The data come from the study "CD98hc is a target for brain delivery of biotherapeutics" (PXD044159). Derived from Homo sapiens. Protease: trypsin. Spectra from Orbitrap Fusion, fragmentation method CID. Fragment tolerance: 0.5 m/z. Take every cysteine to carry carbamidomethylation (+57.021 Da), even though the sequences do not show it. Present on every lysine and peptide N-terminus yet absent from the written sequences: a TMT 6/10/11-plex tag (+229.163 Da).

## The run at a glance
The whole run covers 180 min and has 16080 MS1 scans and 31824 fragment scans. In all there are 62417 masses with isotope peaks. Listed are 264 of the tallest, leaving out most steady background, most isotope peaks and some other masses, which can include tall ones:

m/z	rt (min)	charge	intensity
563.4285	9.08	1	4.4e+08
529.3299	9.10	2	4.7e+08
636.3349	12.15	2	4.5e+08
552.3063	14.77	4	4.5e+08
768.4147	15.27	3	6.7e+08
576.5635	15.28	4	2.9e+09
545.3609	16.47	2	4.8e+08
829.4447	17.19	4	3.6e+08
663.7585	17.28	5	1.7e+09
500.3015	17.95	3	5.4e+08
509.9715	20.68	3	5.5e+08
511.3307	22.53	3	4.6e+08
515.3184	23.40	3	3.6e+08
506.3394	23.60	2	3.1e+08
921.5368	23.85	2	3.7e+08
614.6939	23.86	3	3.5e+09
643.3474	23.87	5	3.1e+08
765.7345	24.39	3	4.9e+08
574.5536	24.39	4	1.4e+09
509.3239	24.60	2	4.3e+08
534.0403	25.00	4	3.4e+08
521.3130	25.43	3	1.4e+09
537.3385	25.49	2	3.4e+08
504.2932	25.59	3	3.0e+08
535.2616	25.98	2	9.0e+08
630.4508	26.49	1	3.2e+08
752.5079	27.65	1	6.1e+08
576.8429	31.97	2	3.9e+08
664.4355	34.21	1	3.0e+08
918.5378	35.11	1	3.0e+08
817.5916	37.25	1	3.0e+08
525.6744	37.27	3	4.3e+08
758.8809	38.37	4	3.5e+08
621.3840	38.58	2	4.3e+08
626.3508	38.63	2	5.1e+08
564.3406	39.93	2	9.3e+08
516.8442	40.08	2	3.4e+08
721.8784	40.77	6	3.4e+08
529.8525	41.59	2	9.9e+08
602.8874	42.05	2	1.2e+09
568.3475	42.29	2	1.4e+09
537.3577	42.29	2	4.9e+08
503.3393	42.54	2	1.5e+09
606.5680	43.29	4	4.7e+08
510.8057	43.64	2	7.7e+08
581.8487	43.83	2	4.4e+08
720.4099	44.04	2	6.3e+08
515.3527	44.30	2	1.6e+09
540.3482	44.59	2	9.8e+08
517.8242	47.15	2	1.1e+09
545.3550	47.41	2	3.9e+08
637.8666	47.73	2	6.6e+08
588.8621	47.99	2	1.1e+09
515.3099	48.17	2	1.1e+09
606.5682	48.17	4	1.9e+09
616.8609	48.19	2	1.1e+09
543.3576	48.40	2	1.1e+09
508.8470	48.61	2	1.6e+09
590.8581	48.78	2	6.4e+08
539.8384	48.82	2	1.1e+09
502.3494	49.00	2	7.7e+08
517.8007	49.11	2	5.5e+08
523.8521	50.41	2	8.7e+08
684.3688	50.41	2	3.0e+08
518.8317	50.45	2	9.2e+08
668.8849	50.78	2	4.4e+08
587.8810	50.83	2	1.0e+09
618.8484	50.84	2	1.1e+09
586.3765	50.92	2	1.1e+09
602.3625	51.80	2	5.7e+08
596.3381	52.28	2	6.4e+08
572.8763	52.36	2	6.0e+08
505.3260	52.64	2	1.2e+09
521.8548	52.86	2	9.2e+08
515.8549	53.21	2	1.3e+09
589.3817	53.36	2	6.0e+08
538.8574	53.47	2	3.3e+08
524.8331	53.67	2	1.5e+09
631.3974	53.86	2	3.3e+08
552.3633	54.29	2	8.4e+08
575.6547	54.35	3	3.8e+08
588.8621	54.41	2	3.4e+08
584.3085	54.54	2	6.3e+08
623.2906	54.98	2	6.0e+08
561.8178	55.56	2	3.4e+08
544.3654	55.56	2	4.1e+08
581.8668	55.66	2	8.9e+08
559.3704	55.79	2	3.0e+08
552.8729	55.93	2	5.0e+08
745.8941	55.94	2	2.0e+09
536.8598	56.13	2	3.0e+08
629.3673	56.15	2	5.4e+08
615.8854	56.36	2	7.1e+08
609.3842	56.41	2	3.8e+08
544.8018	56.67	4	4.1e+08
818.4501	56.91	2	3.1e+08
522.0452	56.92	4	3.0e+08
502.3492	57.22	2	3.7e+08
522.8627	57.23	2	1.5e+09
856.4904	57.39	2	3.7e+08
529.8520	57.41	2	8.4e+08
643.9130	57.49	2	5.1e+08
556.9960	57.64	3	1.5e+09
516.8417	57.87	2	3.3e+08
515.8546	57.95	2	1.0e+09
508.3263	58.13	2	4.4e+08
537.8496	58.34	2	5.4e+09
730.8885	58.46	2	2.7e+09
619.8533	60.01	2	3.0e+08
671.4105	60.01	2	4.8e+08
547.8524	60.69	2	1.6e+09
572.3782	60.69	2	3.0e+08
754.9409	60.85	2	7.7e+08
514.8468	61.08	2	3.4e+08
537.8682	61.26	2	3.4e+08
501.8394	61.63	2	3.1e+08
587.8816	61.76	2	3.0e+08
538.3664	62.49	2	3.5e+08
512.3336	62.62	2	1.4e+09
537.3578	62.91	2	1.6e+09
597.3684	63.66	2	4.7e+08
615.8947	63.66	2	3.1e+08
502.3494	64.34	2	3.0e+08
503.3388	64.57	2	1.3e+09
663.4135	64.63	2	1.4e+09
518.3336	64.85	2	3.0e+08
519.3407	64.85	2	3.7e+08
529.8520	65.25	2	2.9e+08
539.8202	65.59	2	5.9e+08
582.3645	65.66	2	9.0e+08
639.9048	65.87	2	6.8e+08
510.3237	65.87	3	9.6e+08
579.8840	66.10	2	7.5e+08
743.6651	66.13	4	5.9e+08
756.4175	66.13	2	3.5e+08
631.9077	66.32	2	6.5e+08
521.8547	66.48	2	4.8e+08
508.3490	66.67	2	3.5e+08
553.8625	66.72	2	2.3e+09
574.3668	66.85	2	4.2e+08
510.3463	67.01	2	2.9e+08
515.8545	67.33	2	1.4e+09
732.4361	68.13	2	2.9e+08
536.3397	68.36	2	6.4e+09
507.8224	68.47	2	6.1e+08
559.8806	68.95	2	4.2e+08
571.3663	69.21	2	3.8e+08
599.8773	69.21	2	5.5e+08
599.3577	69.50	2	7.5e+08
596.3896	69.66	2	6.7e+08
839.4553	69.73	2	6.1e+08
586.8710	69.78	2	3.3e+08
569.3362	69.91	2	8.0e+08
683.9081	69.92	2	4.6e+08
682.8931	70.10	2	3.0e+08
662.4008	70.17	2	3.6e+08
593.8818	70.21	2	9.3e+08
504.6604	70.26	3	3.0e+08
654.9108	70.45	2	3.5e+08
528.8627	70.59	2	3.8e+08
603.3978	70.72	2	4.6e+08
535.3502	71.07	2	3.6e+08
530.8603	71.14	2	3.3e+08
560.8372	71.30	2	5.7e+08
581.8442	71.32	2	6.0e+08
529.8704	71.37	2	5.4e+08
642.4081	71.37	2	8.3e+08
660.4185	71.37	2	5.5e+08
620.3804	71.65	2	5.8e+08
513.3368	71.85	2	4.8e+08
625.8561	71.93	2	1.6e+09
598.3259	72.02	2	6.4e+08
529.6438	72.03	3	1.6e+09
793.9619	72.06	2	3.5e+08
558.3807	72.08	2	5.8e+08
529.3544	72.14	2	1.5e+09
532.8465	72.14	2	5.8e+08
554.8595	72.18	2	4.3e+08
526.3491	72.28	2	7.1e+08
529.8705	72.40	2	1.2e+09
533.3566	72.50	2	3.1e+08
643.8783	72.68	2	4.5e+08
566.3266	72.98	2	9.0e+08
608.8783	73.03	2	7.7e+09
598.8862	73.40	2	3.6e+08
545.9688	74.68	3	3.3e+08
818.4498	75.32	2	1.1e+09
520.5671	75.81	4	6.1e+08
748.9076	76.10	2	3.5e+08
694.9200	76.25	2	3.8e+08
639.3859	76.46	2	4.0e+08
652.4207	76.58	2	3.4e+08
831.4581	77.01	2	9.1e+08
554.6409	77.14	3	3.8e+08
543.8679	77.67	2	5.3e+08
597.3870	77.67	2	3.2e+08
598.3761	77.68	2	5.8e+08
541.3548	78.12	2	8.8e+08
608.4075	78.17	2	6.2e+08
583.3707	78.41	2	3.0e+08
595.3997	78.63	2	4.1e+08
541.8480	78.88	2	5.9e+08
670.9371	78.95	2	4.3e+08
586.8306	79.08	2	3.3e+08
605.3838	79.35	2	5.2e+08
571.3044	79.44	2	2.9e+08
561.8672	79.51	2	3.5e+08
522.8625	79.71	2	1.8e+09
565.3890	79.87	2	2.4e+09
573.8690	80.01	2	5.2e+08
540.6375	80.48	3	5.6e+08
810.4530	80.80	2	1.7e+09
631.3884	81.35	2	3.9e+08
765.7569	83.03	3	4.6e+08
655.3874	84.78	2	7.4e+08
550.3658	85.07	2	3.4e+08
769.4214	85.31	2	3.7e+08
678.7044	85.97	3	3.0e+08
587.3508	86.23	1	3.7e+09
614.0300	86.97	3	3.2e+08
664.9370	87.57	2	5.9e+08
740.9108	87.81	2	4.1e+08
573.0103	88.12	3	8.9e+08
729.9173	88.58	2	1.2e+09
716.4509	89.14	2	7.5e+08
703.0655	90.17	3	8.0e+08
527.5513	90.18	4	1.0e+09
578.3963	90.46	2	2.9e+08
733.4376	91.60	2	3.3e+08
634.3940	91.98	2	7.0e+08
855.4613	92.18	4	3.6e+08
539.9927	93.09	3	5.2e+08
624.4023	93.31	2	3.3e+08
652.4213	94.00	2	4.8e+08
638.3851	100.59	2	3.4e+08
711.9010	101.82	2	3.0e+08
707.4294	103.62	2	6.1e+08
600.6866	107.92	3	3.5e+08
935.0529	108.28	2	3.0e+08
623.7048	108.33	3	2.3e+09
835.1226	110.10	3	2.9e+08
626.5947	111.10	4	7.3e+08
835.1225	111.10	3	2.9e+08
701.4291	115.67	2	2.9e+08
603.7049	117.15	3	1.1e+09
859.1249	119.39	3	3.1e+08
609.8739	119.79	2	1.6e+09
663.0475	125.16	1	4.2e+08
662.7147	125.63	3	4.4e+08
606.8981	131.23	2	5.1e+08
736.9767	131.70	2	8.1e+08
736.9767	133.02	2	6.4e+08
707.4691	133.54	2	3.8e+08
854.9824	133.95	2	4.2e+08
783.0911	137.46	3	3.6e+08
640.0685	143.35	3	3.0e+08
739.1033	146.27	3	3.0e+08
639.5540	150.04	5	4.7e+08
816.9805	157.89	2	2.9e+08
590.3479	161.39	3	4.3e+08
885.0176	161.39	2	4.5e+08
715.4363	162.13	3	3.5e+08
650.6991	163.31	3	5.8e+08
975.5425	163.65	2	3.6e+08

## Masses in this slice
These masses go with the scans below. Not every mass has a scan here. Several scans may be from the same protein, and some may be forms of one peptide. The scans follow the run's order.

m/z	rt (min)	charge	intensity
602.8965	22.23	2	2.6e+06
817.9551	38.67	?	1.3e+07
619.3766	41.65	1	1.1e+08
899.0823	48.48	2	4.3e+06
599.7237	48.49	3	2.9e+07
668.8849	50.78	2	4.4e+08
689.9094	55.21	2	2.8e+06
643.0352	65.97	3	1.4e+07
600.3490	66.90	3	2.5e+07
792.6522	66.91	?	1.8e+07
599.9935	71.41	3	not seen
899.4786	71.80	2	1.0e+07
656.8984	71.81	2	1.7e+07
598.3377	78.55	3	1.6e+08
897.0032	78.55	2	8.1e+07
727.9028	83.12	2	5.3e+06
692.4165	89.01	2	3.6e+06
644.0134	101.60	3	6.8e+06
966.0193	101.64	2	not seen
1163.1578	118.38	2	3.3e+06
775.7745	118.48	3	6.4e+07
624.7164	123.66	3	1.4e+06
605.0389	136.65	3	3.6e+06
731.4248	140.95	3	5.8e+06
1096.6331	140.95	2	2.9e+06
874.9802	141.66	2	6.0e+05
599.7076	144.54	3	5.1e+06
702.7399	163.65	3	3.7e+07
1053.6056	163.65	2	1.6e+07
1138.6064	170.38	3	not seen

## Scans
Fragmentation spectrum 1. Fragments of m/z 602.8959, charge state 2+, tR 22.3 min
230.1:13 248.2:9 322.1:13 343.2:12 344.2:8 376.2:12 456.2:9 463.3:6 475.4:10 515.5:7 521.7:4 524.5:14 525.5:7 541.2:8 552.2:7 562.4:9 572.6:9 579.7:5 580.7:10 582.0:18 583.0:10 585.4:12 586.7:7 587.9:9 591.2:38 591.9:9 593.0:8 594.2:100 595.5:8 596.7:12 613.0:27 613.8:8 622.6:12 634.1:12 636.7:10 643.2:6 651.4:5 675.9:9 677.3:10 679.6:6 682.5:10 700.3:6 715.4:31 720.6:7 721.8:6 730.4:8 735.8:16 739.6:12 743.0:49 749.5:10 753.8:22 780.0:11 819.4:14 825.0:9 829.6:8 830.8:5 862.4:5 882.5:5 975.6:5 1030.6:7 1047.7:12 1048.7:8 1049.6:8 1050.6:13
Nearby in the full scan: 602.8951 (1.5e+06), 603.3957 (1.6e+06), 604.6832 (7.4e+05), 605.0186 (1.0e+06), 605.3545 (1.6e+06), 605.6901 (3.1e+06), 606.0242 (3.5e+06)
Marked peaks:
594.2 parent-H2O++
819.4 y7
343.2 y3
749.5 b4
682.5 y6
456.2 y4
1030.6 b7
552.2 y5-NH3
862.4 b5
Match: RHLLLPAR, leaning, 65%

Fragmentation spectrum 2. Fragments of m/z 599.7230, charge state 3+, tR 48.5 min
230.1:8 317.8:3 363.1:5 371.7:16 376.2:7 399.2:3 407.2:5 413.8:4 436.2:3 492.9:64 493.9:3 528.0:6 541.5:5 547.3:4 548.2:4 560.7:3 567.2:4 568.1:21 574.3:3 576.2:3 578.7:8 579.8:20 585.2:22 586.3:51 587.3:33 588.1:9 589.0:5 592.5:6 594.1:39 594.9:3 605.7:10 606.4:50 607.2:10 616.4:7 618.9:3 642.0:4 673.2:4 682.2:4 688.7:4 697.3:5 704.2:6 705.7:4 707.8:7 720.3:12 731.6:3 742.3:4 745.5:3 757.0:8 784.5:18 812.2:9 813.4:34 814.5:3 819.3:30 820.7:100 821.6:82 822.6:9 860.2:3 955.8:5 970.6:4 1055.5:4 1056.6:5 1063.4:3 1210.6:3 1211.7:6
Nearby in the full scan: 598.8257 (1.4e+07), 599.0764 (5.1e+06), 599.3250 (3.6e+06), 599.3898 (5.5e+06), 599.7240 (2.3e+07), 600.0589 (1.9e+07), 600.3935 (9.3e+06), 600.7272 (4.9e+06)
Marked peaks:
492.9 y6++
586.3 y3
606.4 b6++
813.4 b3
371.7 y4++
605.7 y8++
376.2 y1
1211.7 b6
1055.5 b5
742.3 y4
814.5 b3 iso1
1210.6 y8
436.2 y5++
Match: KPELERPIK, confident, 99%

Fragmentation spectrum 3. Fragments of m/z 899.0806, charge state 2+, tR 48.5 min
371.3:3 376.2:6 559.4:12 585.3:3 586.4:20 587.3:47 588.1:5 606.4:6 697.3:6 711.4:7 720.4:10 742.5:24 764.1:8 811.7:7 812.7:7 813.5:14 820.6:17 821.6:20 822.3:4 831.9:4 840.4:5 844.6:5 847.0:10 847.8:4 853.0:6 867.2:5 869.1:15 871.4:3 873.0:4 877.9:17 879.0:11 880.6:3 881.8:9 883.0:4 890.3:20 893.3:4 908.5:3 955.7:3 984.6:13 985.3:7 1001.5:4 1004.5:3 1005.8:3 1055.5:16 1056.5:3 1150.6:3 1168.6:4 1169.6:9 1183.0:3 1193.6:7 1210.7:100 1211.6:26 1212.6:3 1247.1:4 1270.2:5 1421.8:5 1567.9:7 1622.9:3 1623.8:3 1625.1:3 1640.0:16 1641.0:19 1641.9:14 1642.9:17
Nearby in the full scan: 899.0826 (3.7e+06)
Same neutral mass as scan 2, at another charge and at about the same time. The peaks in common include scan 2's b3, b5, y1, y3, y4 and y8.
Marked peaks:
1210.7 y8
587.3 b1
742.5 y4
890.3 parent-H2O++
586.4 y3
1055.5 b5
813.5 b3
984.6 y6
559.4 a1
711.4 b8++
376.2 y1
1421.8 b8
1056.5 b5 iso1
871.4 y5
908.5 b4-H2O
Match: KPELERPIK, confident, 99%

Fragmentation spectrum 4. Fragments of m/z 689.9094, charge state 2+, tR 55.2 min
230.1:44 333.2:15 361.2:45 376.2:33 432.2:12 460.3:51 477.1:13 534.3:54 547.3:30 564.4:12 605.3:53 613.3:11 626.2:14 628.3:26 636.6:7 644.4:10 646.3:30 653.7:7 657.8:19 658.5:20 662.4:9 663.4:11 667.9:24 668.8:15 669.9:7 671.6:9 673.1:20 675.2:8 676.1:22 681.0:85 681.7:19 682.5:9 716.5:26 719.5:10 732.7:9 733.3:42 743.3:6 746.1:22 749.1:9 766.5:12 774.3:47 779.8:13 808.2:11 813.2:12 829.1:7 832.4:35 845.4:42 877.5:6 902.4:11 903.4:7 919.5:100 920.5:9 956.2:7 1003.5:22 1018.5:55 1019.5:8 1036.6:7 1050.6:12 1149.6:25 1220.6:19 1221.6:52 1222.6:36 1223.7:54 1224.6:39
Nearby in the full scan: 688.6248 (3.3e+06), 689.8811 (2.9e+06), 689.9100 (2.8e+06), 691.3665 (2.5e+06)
Marked peaks:
919.5 y7
681.0 parent-H2O++
1018.5 y8
534.3 y3
605.3 y4
460.3 b2
774.3 b5
361.2 b1
845.4 b6
733.3 y5
832.4 y6
376.2 y1
547.3 b3
646.3 b4
628.3 b4-H2O
1003.5 b8
333.2 a1
477.1 y2
432.2 a2
902.4 b7
920.5 y7 iso1
1019.5 y8 iso1
903.4 b7 iso1
Match: MVSVQAGTK, confident, 99%

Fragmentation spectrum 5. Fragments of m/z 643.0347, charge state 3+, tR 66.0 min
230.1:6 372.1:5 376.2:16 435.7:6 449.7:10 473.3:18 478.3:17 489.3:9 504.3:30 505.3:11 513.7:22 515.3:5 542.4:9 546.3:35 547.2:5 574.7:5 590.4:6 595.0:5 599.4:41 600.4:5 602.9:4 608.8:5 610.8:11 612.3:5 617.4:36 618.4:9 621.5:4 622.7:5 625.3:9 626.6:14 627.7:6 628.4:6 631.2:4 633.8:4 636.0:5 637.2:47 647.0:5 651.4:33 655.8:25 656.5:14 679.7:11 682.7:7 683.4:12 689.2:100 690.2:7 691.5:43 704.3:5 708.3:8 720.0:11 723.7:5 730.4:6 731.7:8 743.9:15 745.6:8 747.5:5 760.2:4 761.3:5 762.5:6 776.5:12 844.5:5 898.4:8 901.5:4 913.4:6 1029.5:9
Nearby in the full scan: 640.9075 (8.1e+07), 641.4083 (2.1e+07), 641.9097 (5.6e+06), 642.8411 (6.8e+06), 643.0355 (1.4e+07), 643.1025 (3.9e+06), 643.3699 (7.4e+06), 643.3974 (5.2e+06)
Marked peaks:
637.2 parent-H2O+++
691.5 b12++
599.4 b10++ or y4-H2O
617.4 y4
546.3 y3
655.8 b11++
513.7 b8++
478.3 b7++
376.2 y1
776.5 b14++
720.0 b13++
449.7 b6++
618.4 y4 iso1
489.3 y2
542.4 b9++
1029.5 y9
898.4 b6
730.4 y5
547.2 y3 iso1
704.3 b4
612.3 y11++
844.5 y6
515.3 y9++
761.3 b5
901.5 y7
Match: QAFQGHGAGNLAGLK, confident, 99%

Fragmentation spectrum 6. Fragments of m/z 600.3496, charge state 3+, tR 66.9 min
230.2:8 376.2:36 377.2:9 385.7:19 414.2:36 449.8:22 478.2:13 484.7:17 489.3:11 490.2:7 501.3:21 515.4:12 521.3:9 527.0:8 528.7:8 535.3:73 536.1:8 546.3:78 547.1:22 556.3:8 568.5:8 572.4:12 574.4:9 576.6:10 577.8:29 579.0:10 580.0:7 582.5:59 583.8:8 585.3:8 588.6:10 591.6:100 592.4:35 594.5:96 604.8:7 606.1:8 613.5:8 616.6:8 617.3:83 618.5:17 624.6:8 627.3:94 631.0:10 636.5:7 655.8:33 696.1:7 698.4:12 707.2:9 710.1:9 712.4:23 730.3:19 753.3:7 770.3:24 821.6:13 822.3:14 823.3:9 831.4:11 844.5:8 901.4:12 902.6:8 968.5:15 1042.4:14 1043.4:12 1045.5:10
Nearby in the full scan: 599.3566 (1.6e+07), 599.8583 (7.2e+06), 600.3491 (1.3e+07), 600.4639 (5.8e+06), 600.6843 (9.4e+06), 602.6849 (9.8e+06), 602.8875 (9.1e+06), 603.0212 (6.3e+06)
Compared with scan 5, the neutral mass is about 128.06 Da lighter. The peaks in common include scan 5's y1, y2, y3, y4, y5, y6, y7 and y9++. Moved by the same mass, divided by the ion's charge: that scan's b6 to 770.3 (b5 here), b6++ to 385.7 (b5++ here), b7++ to 414.2 (b6++ here), b8++ to 449.8 (b7++ here), b9++ to 478.2 (b8++ here).
Marked peaks:
591.6 b10++
594.5 parent-H2O+++
627.3 b11++
617.3 y4
546.3 y3
535.3 b9++
414.2 b6++
376.2 y1
655.8 b12++
770.3 b5
712.4 b13++ or y5-H2O
547.1 y3 iso1
449.8 b7++
385.7 b5++
730.3 y5
618.5 y4 iso1
478.2 b8++
901.4 y7
515.4 y9++
489.3 y2
377.2 y1 iso1
583.8 y10++
902.6 y7 iso1
844.5 y6
753.3 b5-NH3
Match: AFQGHGAGNLAGLK, confident, 99%

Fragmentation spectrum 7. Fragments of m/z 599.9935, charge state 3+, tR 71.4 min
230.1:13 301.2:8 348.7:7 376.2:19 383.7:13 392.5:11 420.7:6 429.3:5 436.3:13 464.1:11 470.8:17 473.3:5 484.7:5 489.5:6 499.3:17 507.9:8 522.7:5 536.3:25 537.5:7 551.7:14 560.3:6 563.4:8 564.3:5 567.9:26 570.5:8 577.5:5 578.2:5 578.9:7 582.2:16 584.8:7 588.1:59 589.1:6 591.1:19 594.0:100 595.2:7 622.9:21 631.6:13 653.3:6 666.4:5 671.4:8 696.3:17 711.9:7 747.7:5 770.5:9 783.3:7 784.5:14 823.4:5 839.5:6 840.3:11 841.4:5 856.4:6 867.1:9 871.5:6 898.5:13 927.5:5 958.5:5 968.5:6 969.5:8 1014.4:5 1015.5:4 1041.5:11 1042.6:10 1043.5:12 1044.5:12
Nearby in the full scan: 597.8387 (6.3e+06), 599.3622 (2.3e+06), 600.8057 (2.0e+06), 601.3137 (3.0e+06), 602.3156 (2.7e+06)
Marked peaks:
594.0 parent-H2O+++
536.3 y2
622.9 b11-H2O++
376.2 y1
470.8 b8-H2O++
696.3 y3
551.7 b10++
784.5 b6
436.3 b7++
383.7 b6-H2O++
464.1 y6++
840.3 y5
671.4 b5
783.3 y4
348.7 y3++
420.7 y5++
871.5 b7
653.3 b5-H2O
958.5 b8
823.4 y5-NH3
927.5 y6
1014.4 y7
841.4 y5 iso1
Match: GAIVTISSGSCCK, confident, 99%

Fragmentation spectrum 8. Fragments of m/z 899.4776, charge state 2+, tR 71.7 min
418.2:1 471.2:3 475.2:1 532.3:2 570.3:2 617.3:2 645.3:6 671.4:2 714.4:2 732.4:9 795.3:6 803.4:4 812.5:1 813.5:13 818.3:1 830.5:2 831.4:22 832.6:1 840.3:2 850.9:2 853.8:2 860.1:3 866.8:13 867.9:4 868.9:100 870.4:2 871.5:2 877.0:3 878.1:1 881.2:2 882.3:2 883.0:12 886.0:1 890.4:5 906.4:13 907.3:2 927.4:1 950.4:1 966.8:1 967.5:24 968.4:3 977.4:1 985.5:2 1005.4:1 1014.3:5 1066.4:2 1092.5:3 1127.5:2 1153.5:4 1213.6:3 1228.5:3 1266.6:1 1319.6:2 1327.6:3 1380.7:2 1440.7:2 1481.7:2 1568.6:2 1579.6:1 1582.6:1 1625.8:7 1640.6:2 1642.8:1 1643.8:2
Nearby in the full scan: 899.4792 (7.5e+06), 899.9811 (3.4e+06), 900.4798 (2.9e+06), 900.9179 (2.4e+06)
Marked peaks:
890.4 parent-H2O++
1014.3 y7
1228.5 y9
1327.6 y10
471.2 b3
570.3 b4
840.3 y5
Match: GAIVTISSGSCCK, leaning, 75%

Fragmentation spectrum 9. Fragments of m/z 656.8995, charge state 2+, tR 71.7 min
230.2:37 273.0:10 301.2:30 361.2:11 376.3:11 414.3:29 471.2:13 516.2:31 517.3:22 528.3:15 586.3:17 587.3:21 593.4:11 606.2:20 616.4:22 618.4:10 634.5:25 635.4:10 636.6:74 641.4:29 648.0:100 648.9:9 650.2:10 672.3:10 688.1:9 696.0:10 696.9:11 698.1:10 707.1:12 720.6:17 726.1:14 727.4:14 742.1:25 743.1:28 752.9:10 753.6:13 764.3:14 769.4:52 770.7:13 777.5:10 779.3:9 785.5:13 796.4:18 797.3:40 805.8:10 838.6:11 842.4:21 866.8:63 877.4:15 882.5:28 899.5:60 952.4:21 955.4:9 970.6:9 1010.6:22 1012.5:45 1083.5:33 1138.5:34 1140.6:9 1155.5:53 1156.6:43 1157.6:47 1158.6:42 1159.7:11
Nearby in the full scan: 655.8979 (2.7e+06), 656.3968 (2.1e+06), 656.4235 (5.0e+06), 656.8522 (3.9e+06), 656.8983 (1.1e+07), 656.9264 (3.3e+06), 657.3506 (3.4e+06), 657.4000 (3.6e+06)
Marked peaks:
648.0 parent-H2O++
899.5 y8
769.4 b6
1012.5 y9
301.2 b1
641.4 b5
414.3 b2
882.5 b7
1010.6 b8
842.4 y7
528.3 b4
785.5 y6
471.2 b3
672.3 y5
Match: ALGGLQLQQR, confident, 99%

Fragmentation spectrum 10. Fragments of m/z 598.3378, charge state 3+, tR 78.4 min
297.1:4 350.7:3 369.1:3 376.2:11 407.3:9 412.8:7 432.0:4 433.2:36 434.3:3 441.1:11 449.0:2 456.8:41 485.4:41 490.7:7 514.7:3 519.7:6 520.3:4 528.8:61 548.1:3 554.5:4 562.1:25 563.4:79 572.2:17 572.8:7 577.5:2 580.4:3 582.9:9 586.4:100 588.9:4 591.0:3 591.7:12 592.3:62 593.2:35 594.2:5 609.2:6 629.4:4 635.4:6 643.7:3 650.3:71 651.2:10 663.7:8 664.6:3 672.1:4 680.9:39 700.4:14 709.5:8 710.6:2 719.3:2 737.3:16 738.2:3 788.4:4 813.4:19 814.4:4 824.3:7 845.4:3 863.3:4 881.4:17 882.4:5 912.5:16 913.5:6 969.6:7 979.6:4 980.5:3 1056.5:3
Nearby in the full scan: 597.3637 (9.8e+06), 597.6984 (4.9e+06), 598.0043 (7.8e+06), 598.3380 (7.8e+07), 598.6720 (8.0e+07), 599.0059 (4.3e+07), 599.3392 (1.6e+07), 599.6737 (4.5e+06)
Marked peaks:
563.4 b10-H2O++
650.3 y4
592.3 parent-H2O+++
528.8 b9++
456.8 b7++
485.4 b8++
680.9 b12++
433.2 y2
593.2 y3
813.4 b6
881.4 y7
572.2 b10++
737.3 y5
912.5 b7
700.4 b5
591.7 b11-H2O++
441.1 y7++
376.2 y1
651.2 y4 iso1
582.9 y10++
407.3 b6++
709.5 b13++
824.3 y6
490.7 y8++
969.6 b8
913.5 b7 iso1
594.2 y3 iso1
882.4 y7 iso1
297.1 y3++
814.4 b6 iso1
629.4 b4
434.3 y2 iso1
1056.5 b9
738.2 y5 iso1
369.1 y5++
719.3 y5-H2O
Match: GQTLALVGSSGCGK, confident, 99%

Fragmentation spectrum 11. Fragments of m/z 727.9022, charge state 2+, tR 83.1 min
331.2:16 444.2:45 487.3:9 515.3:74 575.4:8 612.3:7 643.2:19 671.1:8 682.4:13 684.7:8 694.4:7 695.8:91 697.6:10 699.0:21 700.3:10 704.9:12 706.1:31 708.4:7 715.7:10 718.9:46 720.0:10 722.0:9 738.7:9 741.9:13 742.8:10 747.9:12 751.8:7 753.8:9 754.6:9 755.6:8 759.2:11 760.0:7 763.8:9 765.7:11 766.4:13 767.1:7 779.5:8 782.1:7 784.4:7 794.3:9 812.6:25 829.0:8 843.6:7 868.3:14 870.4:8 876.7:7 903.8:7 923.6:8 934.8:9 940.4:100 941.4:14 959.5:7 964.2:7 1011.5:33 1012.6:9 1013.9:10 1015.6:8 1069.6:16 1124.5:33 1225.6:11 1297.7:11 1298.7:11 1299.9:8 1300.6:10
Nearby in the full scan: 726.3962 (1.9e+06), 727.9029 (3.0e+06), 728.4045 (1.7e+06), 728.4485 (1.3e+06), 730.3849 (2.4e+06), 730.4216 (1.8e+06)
Marked peaks:
940.4 y9
515.3 b3
718.9 parent-H2O++
444.2 b2
1011.5 y10
1124.5 y11
812.6 b6
643.2 y6
1069.6 b8
331.2 b1
941.4 y9 iso1
487.3 a3
1012.6 y10 iso1
784.4 a6
612.3 b4
Match: TLAPSLPCPGGR, confident, 99%

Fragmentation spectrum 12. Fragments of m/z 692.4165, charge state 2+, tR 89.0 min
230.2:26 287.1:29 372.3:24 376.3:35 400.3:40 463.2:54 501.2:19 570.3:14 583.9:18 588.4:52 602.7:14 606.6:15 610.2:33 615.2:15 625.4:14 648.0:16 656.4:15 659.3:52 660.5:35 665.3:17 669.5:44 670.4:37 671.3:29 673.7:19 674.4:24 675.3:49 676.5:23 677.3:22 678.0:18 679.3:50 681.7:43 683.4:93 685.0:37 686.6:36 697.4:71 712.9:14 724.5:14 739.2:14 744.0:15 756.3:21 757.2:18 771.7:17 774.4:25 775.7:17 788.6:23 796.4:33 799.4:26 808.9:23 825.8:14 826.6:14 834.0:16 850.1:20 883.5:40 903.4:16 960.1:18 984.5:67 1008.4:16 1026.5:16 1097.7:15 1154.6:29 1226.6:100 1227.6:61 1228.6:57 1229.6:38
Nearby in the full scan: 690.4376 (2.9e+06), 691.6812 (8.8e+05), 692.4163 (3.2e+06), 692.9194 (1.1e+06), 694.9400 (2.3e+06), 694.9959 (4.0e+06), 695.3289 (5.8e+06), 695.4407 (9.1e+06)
Marked peaks:
683.4 parent-H2O++
697.4 y4
984.5 y7
463.2 y2
588.4 b4
883.5 y6
400.3 b2
376.3 y1
796.4 y5
610.2 y3
287.1 b1
774.4 b6
372.3 a2
756.3 b6-H2O
501.2 b3
903.4 b7-H2O
1008.4 b8
1097.7 y8
570.3 b4-H2O
Match: GITSVSFSK, confident, 99%

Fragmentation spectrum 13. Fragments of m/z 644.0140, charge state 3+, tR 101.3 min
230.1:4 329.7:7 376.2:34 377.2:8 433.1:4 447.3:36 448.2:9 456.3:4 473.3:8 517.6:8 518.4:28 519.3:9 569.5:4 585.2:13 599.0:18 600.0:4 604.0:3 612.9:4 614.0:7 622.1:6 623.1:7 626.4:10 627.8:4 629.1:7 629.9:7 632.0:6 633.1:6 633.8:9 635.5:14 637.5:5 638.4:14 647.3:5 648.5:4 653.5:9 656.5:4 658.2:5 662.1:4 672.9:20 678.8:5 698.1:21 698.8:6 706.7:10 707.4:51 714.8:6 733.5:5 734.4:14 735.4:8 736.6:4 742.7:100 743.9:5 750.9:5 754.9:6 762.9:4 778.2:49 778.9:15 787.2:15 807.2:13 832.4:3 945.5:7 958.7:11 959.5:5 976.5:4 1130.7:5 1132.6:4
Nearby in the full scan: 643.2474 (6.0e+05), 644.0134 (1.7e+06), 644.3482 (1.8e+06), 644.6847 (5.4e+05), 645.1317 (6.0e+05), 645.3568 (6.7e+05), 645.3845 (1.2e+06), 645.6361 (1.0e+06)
Marked peaks:
742.7 b10++
778.2 b11++
447.3 y2
376.2 y1
518.4 y3
698.1 b9-H2O++
599.0 b7++
734.4 y5
635.5 y9-H2O++
638.4 parent-H2O+++
706.7 b9++
448.2 y2 iso1
519.3 y3 iso1
377.2 y1 iso1
517.6 b6++
735.4 y5 iso1
647.3 y4
976.5 b5
Match: HLYFWGYSEAAK, confident, 99%

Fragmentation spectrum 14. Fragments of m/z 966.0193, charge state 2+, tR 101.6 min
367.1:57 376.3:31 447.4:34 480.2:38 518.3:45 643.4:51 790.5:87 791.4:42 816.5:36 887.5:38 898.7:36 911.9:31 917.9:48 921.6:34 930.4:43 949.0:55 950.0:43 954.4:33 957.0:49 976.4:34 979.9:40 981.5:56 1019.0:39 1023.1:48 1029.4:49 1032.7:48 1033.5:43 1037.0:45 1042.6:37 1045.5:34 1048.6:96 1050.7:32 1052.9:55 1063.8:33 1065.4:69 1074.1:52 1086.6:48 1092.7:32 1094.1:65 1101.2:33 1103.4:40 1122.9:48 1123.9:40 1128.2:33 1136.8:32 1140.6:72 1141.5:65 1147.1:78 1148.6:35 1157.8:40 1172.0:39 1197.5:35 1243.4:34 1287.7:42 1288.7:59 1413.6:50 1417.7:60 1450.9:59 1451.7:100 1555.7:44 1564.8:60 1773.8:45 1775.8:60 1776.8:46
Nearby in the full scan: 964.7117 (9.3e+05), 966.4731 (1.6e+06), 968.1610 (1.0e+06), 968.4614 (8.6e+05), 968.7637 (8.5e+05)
Marked peaks:
790.5 b4
1140.6 y8
1141.5 y8 iso1
1450.9 y10
367.1 b1
643.4 b3
518.3 y3
1287.7 y9
791.4 b4 iso1
480.2 b2
447.4 y2
954.4 y7
376.3 y1
Match: HLYFWGYSEAAK picked at isotope +1, confident, 99%

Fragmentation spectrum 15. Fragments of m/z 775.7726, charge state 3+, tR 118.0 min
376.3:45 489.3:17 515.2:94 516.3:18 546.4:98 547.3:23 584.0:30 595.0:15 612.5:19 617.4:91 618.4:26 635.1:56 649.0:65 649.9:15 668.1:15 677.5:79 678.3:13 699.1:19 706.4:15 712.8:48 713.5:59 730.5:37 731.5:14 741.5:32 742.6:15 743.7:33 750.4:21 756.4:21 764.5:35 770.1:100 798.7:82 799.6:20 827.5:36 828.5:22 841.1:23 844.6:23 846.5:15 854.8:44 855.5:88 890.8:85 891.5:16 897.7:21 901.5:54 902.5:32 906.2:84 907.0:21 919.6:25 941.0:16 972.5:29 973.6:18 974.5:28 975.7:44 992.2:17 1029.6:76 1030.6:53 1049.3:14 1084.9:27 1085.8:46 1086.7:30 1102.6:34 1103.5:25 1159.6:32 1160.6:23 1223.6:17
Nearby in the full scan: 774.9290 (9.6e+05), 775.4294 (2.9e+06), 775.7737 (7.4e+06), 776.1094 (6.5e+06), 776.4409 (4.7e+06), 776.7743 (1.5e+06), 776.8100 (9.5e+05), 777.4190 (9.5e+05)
Compared with scan 5, this peptide measures about 398.21 Da heavier. Shared peaks include that scan's y2, y3, y4, y5, y6, y7, y9 and y11++. Shifted by that mass, divided by the ion's charge: that scan's b4 to 1102.6 (b8 here), b5 to 1159.6 (b9 here), b6++ to 649.0 (b10++ here), b7++ to 677.5 (b11++ here), b8++ to 712.8 (b12++ here).
Marked peaks:
770.1 parent-H2O+++
546.4 y3
515.2 b3 or y9++
617.4 y4
890.8 b16++
906.2 y16++
798.7 b14++
677.5 b11++
1029.6 y9
649.0 b10++
901.5 y7
1030.6 y9 iso1
712.8 b12++
376.3 y1
854.8 b15++
975.7 b18++
730.5 y5
827.5 b6
1102.6 b8
902.5 y7 iso1
1159.6 b9
741.5 b13++
584.0 y10++
972.5 y8
974.5 b7
618.4 y4 iso1
1103.5 b8 iso1
844.6 y6
547.3 y3 iso1
1160.6 b9 iso1
828.5 b6 iso1
756.4 b5
612.5 y11++
973.6 y8 iso1
1223.6 y11
992.2 y18++
489.3 y2
731.5 y5 iso1
Match: IGDLQAFQGHGAGNLAGLK, confident, 99%

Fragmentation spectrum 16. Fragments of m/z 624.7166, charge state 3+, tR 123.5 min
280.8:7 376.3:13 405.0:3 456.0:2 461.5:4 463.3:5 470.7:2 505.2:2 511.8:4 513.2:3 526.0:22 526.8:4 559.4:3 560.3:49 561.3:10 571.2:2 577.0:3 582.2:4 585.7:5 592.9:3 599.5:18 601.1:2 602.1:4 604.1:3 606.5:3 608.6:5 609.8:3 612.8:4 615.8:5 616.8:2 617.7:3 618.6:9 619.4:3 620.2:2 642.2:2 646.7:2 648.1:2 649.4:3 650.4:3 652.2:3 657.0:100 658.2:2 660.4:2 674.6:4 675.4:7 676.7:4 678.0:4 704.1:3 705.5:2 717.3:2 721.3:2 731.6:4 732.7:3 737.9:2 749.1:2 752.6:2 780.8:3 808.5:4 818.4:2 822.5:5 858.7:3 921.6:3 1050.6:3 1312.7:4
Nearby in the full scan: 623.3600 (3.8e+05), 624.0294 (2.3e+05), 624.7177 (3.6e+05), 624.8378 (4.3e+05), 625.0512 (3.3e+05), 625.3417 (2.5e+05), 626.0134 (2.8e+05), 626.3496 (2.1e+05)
Marked peaks:
657.0 b9++
560.3 y3
526.0 b7++
599.5 b8++
376.3 y1
561.3 y3 iso1
618.6 parent-H2O+++
675.4 y4
822.5 y5
463.3 y2
1312.7 b9
461.5 b6++
808.5 b5
921.6 b6
1050.6 b7
705.5 b10++
Match: RPVLLIEFDPSK, confident, 99%

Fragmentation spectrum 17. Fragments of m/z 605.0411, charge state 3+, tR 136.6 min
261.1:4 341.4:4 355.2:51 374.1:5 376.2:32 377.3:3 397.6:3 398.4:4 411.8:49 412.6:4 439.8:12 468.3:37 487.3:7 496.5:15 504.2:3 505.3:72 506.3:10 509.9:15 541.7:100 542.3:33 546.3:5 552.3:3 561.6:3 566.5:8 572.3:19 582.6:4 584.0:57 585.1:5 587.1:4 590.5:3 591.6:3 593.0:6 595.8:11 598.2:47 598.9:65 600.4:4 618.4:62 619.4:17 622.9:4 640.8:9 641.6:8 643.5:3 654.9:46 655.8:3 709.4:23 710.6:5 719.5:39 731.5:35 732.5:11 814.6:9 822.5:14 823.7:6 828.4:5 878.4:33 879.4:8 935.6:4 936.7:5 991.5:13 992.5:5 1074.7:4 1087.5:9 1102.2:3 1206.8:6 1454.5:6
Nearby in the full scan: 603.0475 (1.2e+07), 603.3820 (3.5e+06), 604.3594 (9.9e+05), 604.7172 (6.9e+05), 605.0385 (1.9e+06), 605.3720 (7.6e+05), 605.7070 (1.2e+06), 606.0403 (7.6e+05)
Marked peaks:
541.7 b8++
505.3 y2
618.4 y3
355.2 b5++
411.8 b6++
598.2 b9++
654.9 b10++
719.5 b11++
468.3 b7++
731.5 y4
878.4 y5
376.2 y1
709.4 b5
572.3 b4
619.4 y3 iso1
496.5 y6++
822.5 b6
991.5 y6
439.8 y5++
732.5 y4 iso1
506.3 y2 iso1
879.4 y5 iso1
823.7 b6 iso1
992.5 y6 iso1
710.6 b5 iso1
935.6 b7
600.4 y3-H2O
377.3 y1 iso1
Match: ISAAHIIM(ox)IIEK, confident, 99%

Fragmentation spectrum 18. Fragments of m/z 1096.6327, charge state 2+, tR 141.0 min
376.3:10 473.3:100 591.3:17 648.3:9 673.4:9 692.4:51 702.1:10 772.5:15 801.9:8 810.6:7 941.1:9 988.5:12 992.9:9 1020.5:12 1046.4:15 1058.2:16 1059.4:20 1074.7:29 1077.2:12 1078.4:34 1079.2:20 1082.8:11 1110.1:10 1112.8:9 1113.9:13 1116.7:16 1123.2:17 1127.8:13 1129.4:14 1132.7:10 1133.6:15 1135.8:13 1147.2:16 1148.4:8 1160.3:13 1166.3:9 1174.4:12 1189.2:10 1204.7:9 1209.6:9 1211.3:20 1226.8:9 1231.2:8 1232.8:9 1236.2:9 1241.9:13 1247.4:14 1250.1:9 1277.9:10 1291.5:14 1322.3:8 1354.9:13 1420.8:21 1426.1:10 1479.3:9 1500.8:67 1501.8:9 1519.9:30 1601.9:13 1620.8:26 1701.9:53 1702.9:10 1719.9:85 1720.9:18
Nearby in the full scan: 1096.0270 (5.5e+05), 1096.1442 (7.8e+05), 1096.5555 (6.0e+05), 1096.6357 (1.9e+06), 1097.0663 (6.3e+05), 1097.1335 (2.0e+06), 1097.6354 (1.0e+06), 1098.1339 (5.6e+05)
Marked peaks:
473.3 y2
1719.9 b15
1500.8 y13
1701.9 b15-H2O
692.4 b4
1519.9 b13
1620.8 b14
1420.8 b12
1059.4 y8
1720.9 b15 iso1
591.3 b3
772.5 y5
1133.6 b9
1291.5 b11
1601.9 y14
1020.5 b8
988.5 y7
376.3 y1
1702.9 b15-H2O iso1
1204.7 b10
673.4 y4
801.9 y14++
Match: ITFTPSSGIASEVTVPK, confident, 99%

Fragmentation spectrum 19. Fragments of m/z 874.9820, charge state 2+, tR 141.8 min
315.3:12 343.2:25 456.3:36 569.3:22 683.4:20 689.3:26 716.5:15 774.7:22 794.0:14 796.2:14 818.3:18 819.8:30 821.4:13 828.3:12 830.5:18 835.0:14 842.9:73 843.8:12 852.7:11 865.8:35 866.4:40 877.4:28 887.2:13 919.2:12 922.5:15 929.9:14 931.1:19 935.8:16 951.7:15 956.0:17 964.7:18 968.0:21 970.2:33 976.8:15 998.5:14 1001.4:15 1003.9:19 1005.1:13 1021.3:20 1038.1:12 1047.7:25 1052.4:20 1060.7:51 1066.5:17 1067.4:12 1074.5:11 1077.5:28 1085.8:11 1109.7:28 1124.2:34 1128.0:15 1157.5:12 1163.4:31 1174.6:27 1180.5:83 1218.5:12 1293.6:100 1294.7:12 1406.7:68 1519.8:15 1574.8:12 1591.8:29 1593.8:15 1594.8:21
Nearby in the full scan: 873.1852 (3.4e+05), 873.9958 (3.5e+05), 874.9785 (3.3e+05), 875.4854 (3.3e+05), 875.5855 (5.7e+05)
Marked peaks:
1293.6 y11
1180.5 y10
1406.7 y12
1060.7 b7
456.3 b2
865.8 parent-H2O++
1174.6 b8
689.3 y6
343.2 b1
569.3 b3
683.4 b4
818.3 y7
830.5 b5
1066.5 y9
1067.4 y9 iso1
1574.8 b12
1294.7 y11 iso1
315.3 a1
Match: LIINFTENPAMTR, confident, 99%

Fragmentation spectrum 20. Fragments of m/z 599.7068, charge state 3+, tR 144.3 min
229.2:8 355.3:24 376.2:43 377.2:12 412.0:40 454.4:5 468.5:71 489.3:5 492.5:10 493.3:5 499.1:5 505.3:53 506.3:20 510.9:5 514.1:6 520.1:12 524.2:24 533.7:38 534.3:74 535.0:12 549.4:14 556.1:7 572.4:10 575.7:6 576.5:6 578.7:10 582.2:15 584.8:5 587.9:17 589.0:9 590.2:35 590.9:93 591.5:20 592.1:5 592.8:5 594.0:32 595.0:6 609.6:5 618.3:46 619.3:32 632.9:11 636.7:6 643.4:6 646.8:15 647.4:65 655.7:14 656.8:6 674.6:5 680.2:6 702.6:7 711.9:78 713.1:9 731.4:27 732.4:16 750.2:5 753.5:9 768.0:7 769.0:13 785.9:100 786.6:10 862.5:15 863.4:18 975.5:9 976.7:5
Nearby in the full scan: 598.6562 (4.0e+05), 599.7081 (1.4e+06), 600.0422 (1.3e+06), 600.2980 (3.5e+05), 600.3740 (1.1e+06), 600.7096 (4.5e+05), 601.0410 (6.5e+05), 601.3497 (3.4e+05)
Relative to scan 17, the neutral mass is about 16.00 Da lighter. The peaks in common include scan 17's b4, b5++, b6++, b7++, y1, y2, y3 and y4. Shifted by that mass, divided by the ion's charge: scan 17's b8++ to 533.7, b10++ to 646.8, b11++ to 711.9, y5 to 862.5, y6 to 975.5.
Marked peaks:
590.9 b9++
711.9 b11++
468.5 b7++
505.3 y2
618.3 y3
376.2 y1
412.0 b6++
533.7 b8++
594.0 parent-H2O+++
731.4 y4
355.3 b5++
506.3 y2 iso1
732.4 y4 iso1
646.8 b10++
862.5 y5
377.2 y1 iso1
572.4 b4
975.5 y6
702.6 b11-H2O++
Match: ISAAHIIMIIEK, confident, 99%

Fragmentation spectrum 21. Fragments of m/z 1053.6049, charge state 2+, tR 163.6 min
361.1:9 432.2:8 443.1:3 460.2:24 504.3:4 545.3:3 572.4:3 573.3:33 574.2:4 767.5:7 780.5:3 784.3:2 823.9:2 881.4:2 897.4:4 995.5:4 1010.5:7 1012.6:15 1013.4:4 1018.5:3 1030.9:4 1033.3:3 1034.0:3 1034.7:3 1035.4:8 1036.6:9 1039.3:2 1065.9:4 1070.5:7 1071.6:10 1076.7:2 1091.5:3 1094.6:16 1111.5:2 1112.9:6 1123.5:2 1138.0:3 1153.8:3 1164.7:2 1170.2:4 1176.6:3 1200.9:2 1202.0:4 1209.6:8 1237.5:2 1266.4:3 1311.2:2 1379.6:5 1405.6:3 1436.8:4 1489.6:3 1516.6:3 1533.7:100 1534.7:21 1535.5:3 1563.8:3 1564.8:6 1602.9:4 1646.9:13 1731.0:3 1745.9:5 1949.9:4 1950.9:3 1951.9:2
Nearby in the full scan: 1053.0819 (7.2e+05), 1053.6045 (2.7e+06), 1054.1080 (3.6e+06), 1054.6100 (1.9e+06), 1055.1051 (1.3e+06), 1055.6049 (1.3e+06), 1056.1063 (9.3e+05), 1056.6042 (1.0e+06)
Marked peaks:
1533.7 y12
573.3 b3
460.2 b2
1534.7 y12 iso1
1094.6 y7
1012.6 b8
1646.9 y13
361.1 b1
432.2 a2
1209.6 y8
1745.9 y14
1379.6 y10
504.3 y2
1436.8 y11
1013.4 b8 iso1
995.5 y6
574.2 b3 iso1
1602.9 b13
897.4 b7
545.3 a3
1731.0 b14
1489.6 b12
780.5 y4
881.4 y5
1076.7 y7-H2O
1111.5 b9
823.9 y13++
784.3 b6
Match: MVIPGGIDVNTYLQK, confident, 99%

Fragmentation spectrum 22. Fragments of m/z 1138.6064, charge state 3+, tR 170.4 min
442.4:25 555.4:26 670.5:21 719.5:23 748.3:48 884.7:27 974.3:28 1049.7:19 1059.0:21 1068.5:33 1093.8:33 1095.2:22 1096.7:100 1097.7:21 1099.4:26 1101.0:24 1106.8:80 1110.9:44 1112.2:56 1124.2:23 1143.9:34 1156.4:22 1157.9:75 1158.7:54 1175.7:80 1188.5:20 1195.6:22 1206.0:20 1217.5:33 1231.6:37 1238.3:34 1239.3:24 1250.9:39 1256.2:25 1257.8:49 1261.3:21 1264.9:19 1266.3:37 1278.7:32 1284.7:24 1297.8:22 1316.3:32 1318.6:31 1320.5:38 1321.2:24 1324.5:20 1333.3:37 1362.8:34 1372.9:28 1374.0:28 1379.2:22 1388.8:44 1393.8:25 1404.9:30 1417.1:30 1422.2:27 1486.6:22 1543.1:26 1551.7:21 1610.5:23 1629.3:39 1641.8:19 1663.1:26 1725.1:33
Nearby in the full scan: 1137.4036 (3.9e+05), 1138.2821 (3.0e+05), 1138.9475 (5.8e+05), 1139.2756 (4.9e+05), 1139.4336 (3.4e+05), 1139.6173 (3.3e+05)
Marked peaks:
1096.7 b8
1112.2 b17++
748.3 y5
1068.5 b16++
1217.5 y19++
1316.3 y21++
1278.7 y10
1372.9 y22++
884.7 b6
1543.1 y25++
555.4 b3
442.4 b2
1486.6 y24++
670.5 b4
1097.7 b8 iso1
Match: VILDLTPN(deam)YRGENSWFSTQVDTVATK, tentative, 60%; alternatively VILDLTPNYRGEN(deam)SWFSTQVDTVATK, doubtful, 20%
Same sequence; the site is what is uncertain.

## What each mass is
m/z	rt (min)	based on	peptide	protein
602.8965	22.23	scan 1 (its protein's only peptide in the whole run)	RHLLLPAR (uncertain)	DMPK, if the peptide is right (rests on one peptide)
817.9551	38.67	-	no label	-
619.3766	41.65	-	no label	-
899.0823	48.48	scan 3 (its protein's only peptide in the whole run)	KPELERPIK	SLC7A5 (rests on one peptide)
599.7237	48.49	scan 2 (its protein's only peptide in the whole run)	KPELERPIK	SLC7A5 (rests on one peptide)
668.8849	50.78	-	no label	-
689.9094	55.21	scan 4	MVSVQAGTK	ABCB1
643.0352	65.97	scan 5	QAFQGHGAGNLAGLK	SLC3A2
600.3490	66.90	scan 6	AFQGHGAGNLAGLK	SLC3A2
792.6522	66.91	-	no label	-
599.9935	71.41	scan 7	GAIVTISSGSCCK	HSDL1
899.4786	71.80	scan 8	GAIVTISSGSCCK (uncertain)	HSDL1, if the peptide is right
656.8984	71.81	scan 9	ALGGLQLQQR	TNR
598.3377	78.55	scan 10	GQTLALVGSSGCGK	ABCB1 (or a close relative)
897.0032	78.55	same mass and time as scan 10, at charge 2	GQTLALVGSSGCGK	ABCB1 (or a close relative)
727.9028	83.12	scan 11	TLAPSLPCPGGR	ARMCX1
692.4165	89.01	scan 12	GITSVSFSK	GNB1
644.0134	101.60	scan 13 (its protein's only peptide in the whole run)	HLYFWGYSEAAK	MGST2 (rests on one peptide)
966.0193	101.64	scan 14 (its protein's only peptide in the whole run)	HLYFWGYSEAAK picked at isotope +1	MGST2 (rests on one peptide)
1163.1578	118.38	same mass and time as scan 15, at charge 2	IGDLQAFQGHGAGNLAGLK	SLC3A2
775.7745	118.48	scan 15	IGDLQAFQGHGAGNLAGLK	SLC3A2
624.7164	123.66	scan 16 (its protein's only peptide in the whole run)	RPVLLIEFDPSK	ERCC4 (rests on one peptide)
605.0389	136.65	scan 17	ISAAHIIM(ox)IIEK	ABCB1
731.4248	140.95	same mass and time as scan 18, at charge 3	ITFTPSSGIASEVTVPK	TNR
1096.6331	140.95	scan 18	ITFTPSSGIASEVTVPK	TNR
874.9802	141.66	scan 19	LIINFTENPAMTR	ARMCX1
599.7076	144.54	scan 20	ISAAHIIMIIEK	ABCB1
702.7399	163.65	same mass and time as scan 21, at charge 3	MVIPGGIDVNTYLQK	CRMP1
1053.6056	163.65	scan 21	MVIPGGIDVNTYLQK	CRMP1
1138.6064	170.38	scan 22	VILDLTPN(deam)YRGENSWFSTQVDTVATK (uncertain)	SLC3A2, if the peptide is right

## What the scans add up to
- Scans 4, 10, 17 and 20: 3 peptides of ATP-dependent translocase ABCB1 (ABCB1, P08183). These scans cover residues 1003-1014, 1063-1076 and 1270-1278 of its 1280 residues. 1 of the peptides could also come from a close relative.
- Scans 5, 6 and 15: 3 peptides of Amino acid transporter heavy chain SLC3A2 (SLC3A2, P08195). These scans cover residues 227-245 of its 630 residues. Scan 22 may belong here too.
- Scans 9 and 18: 2 peptides of Tenascin-R (TNR, Q92752). These scans cover residues 363-372 and 718-734 of its 1358 residues.
- Scans 11 and 19: 2 peptides of Armadillo repeat-containing X-linked protein 1 (ARMCX1, Q9P291). These scans cover residues 137-148 and 350-362 of its 453 residues.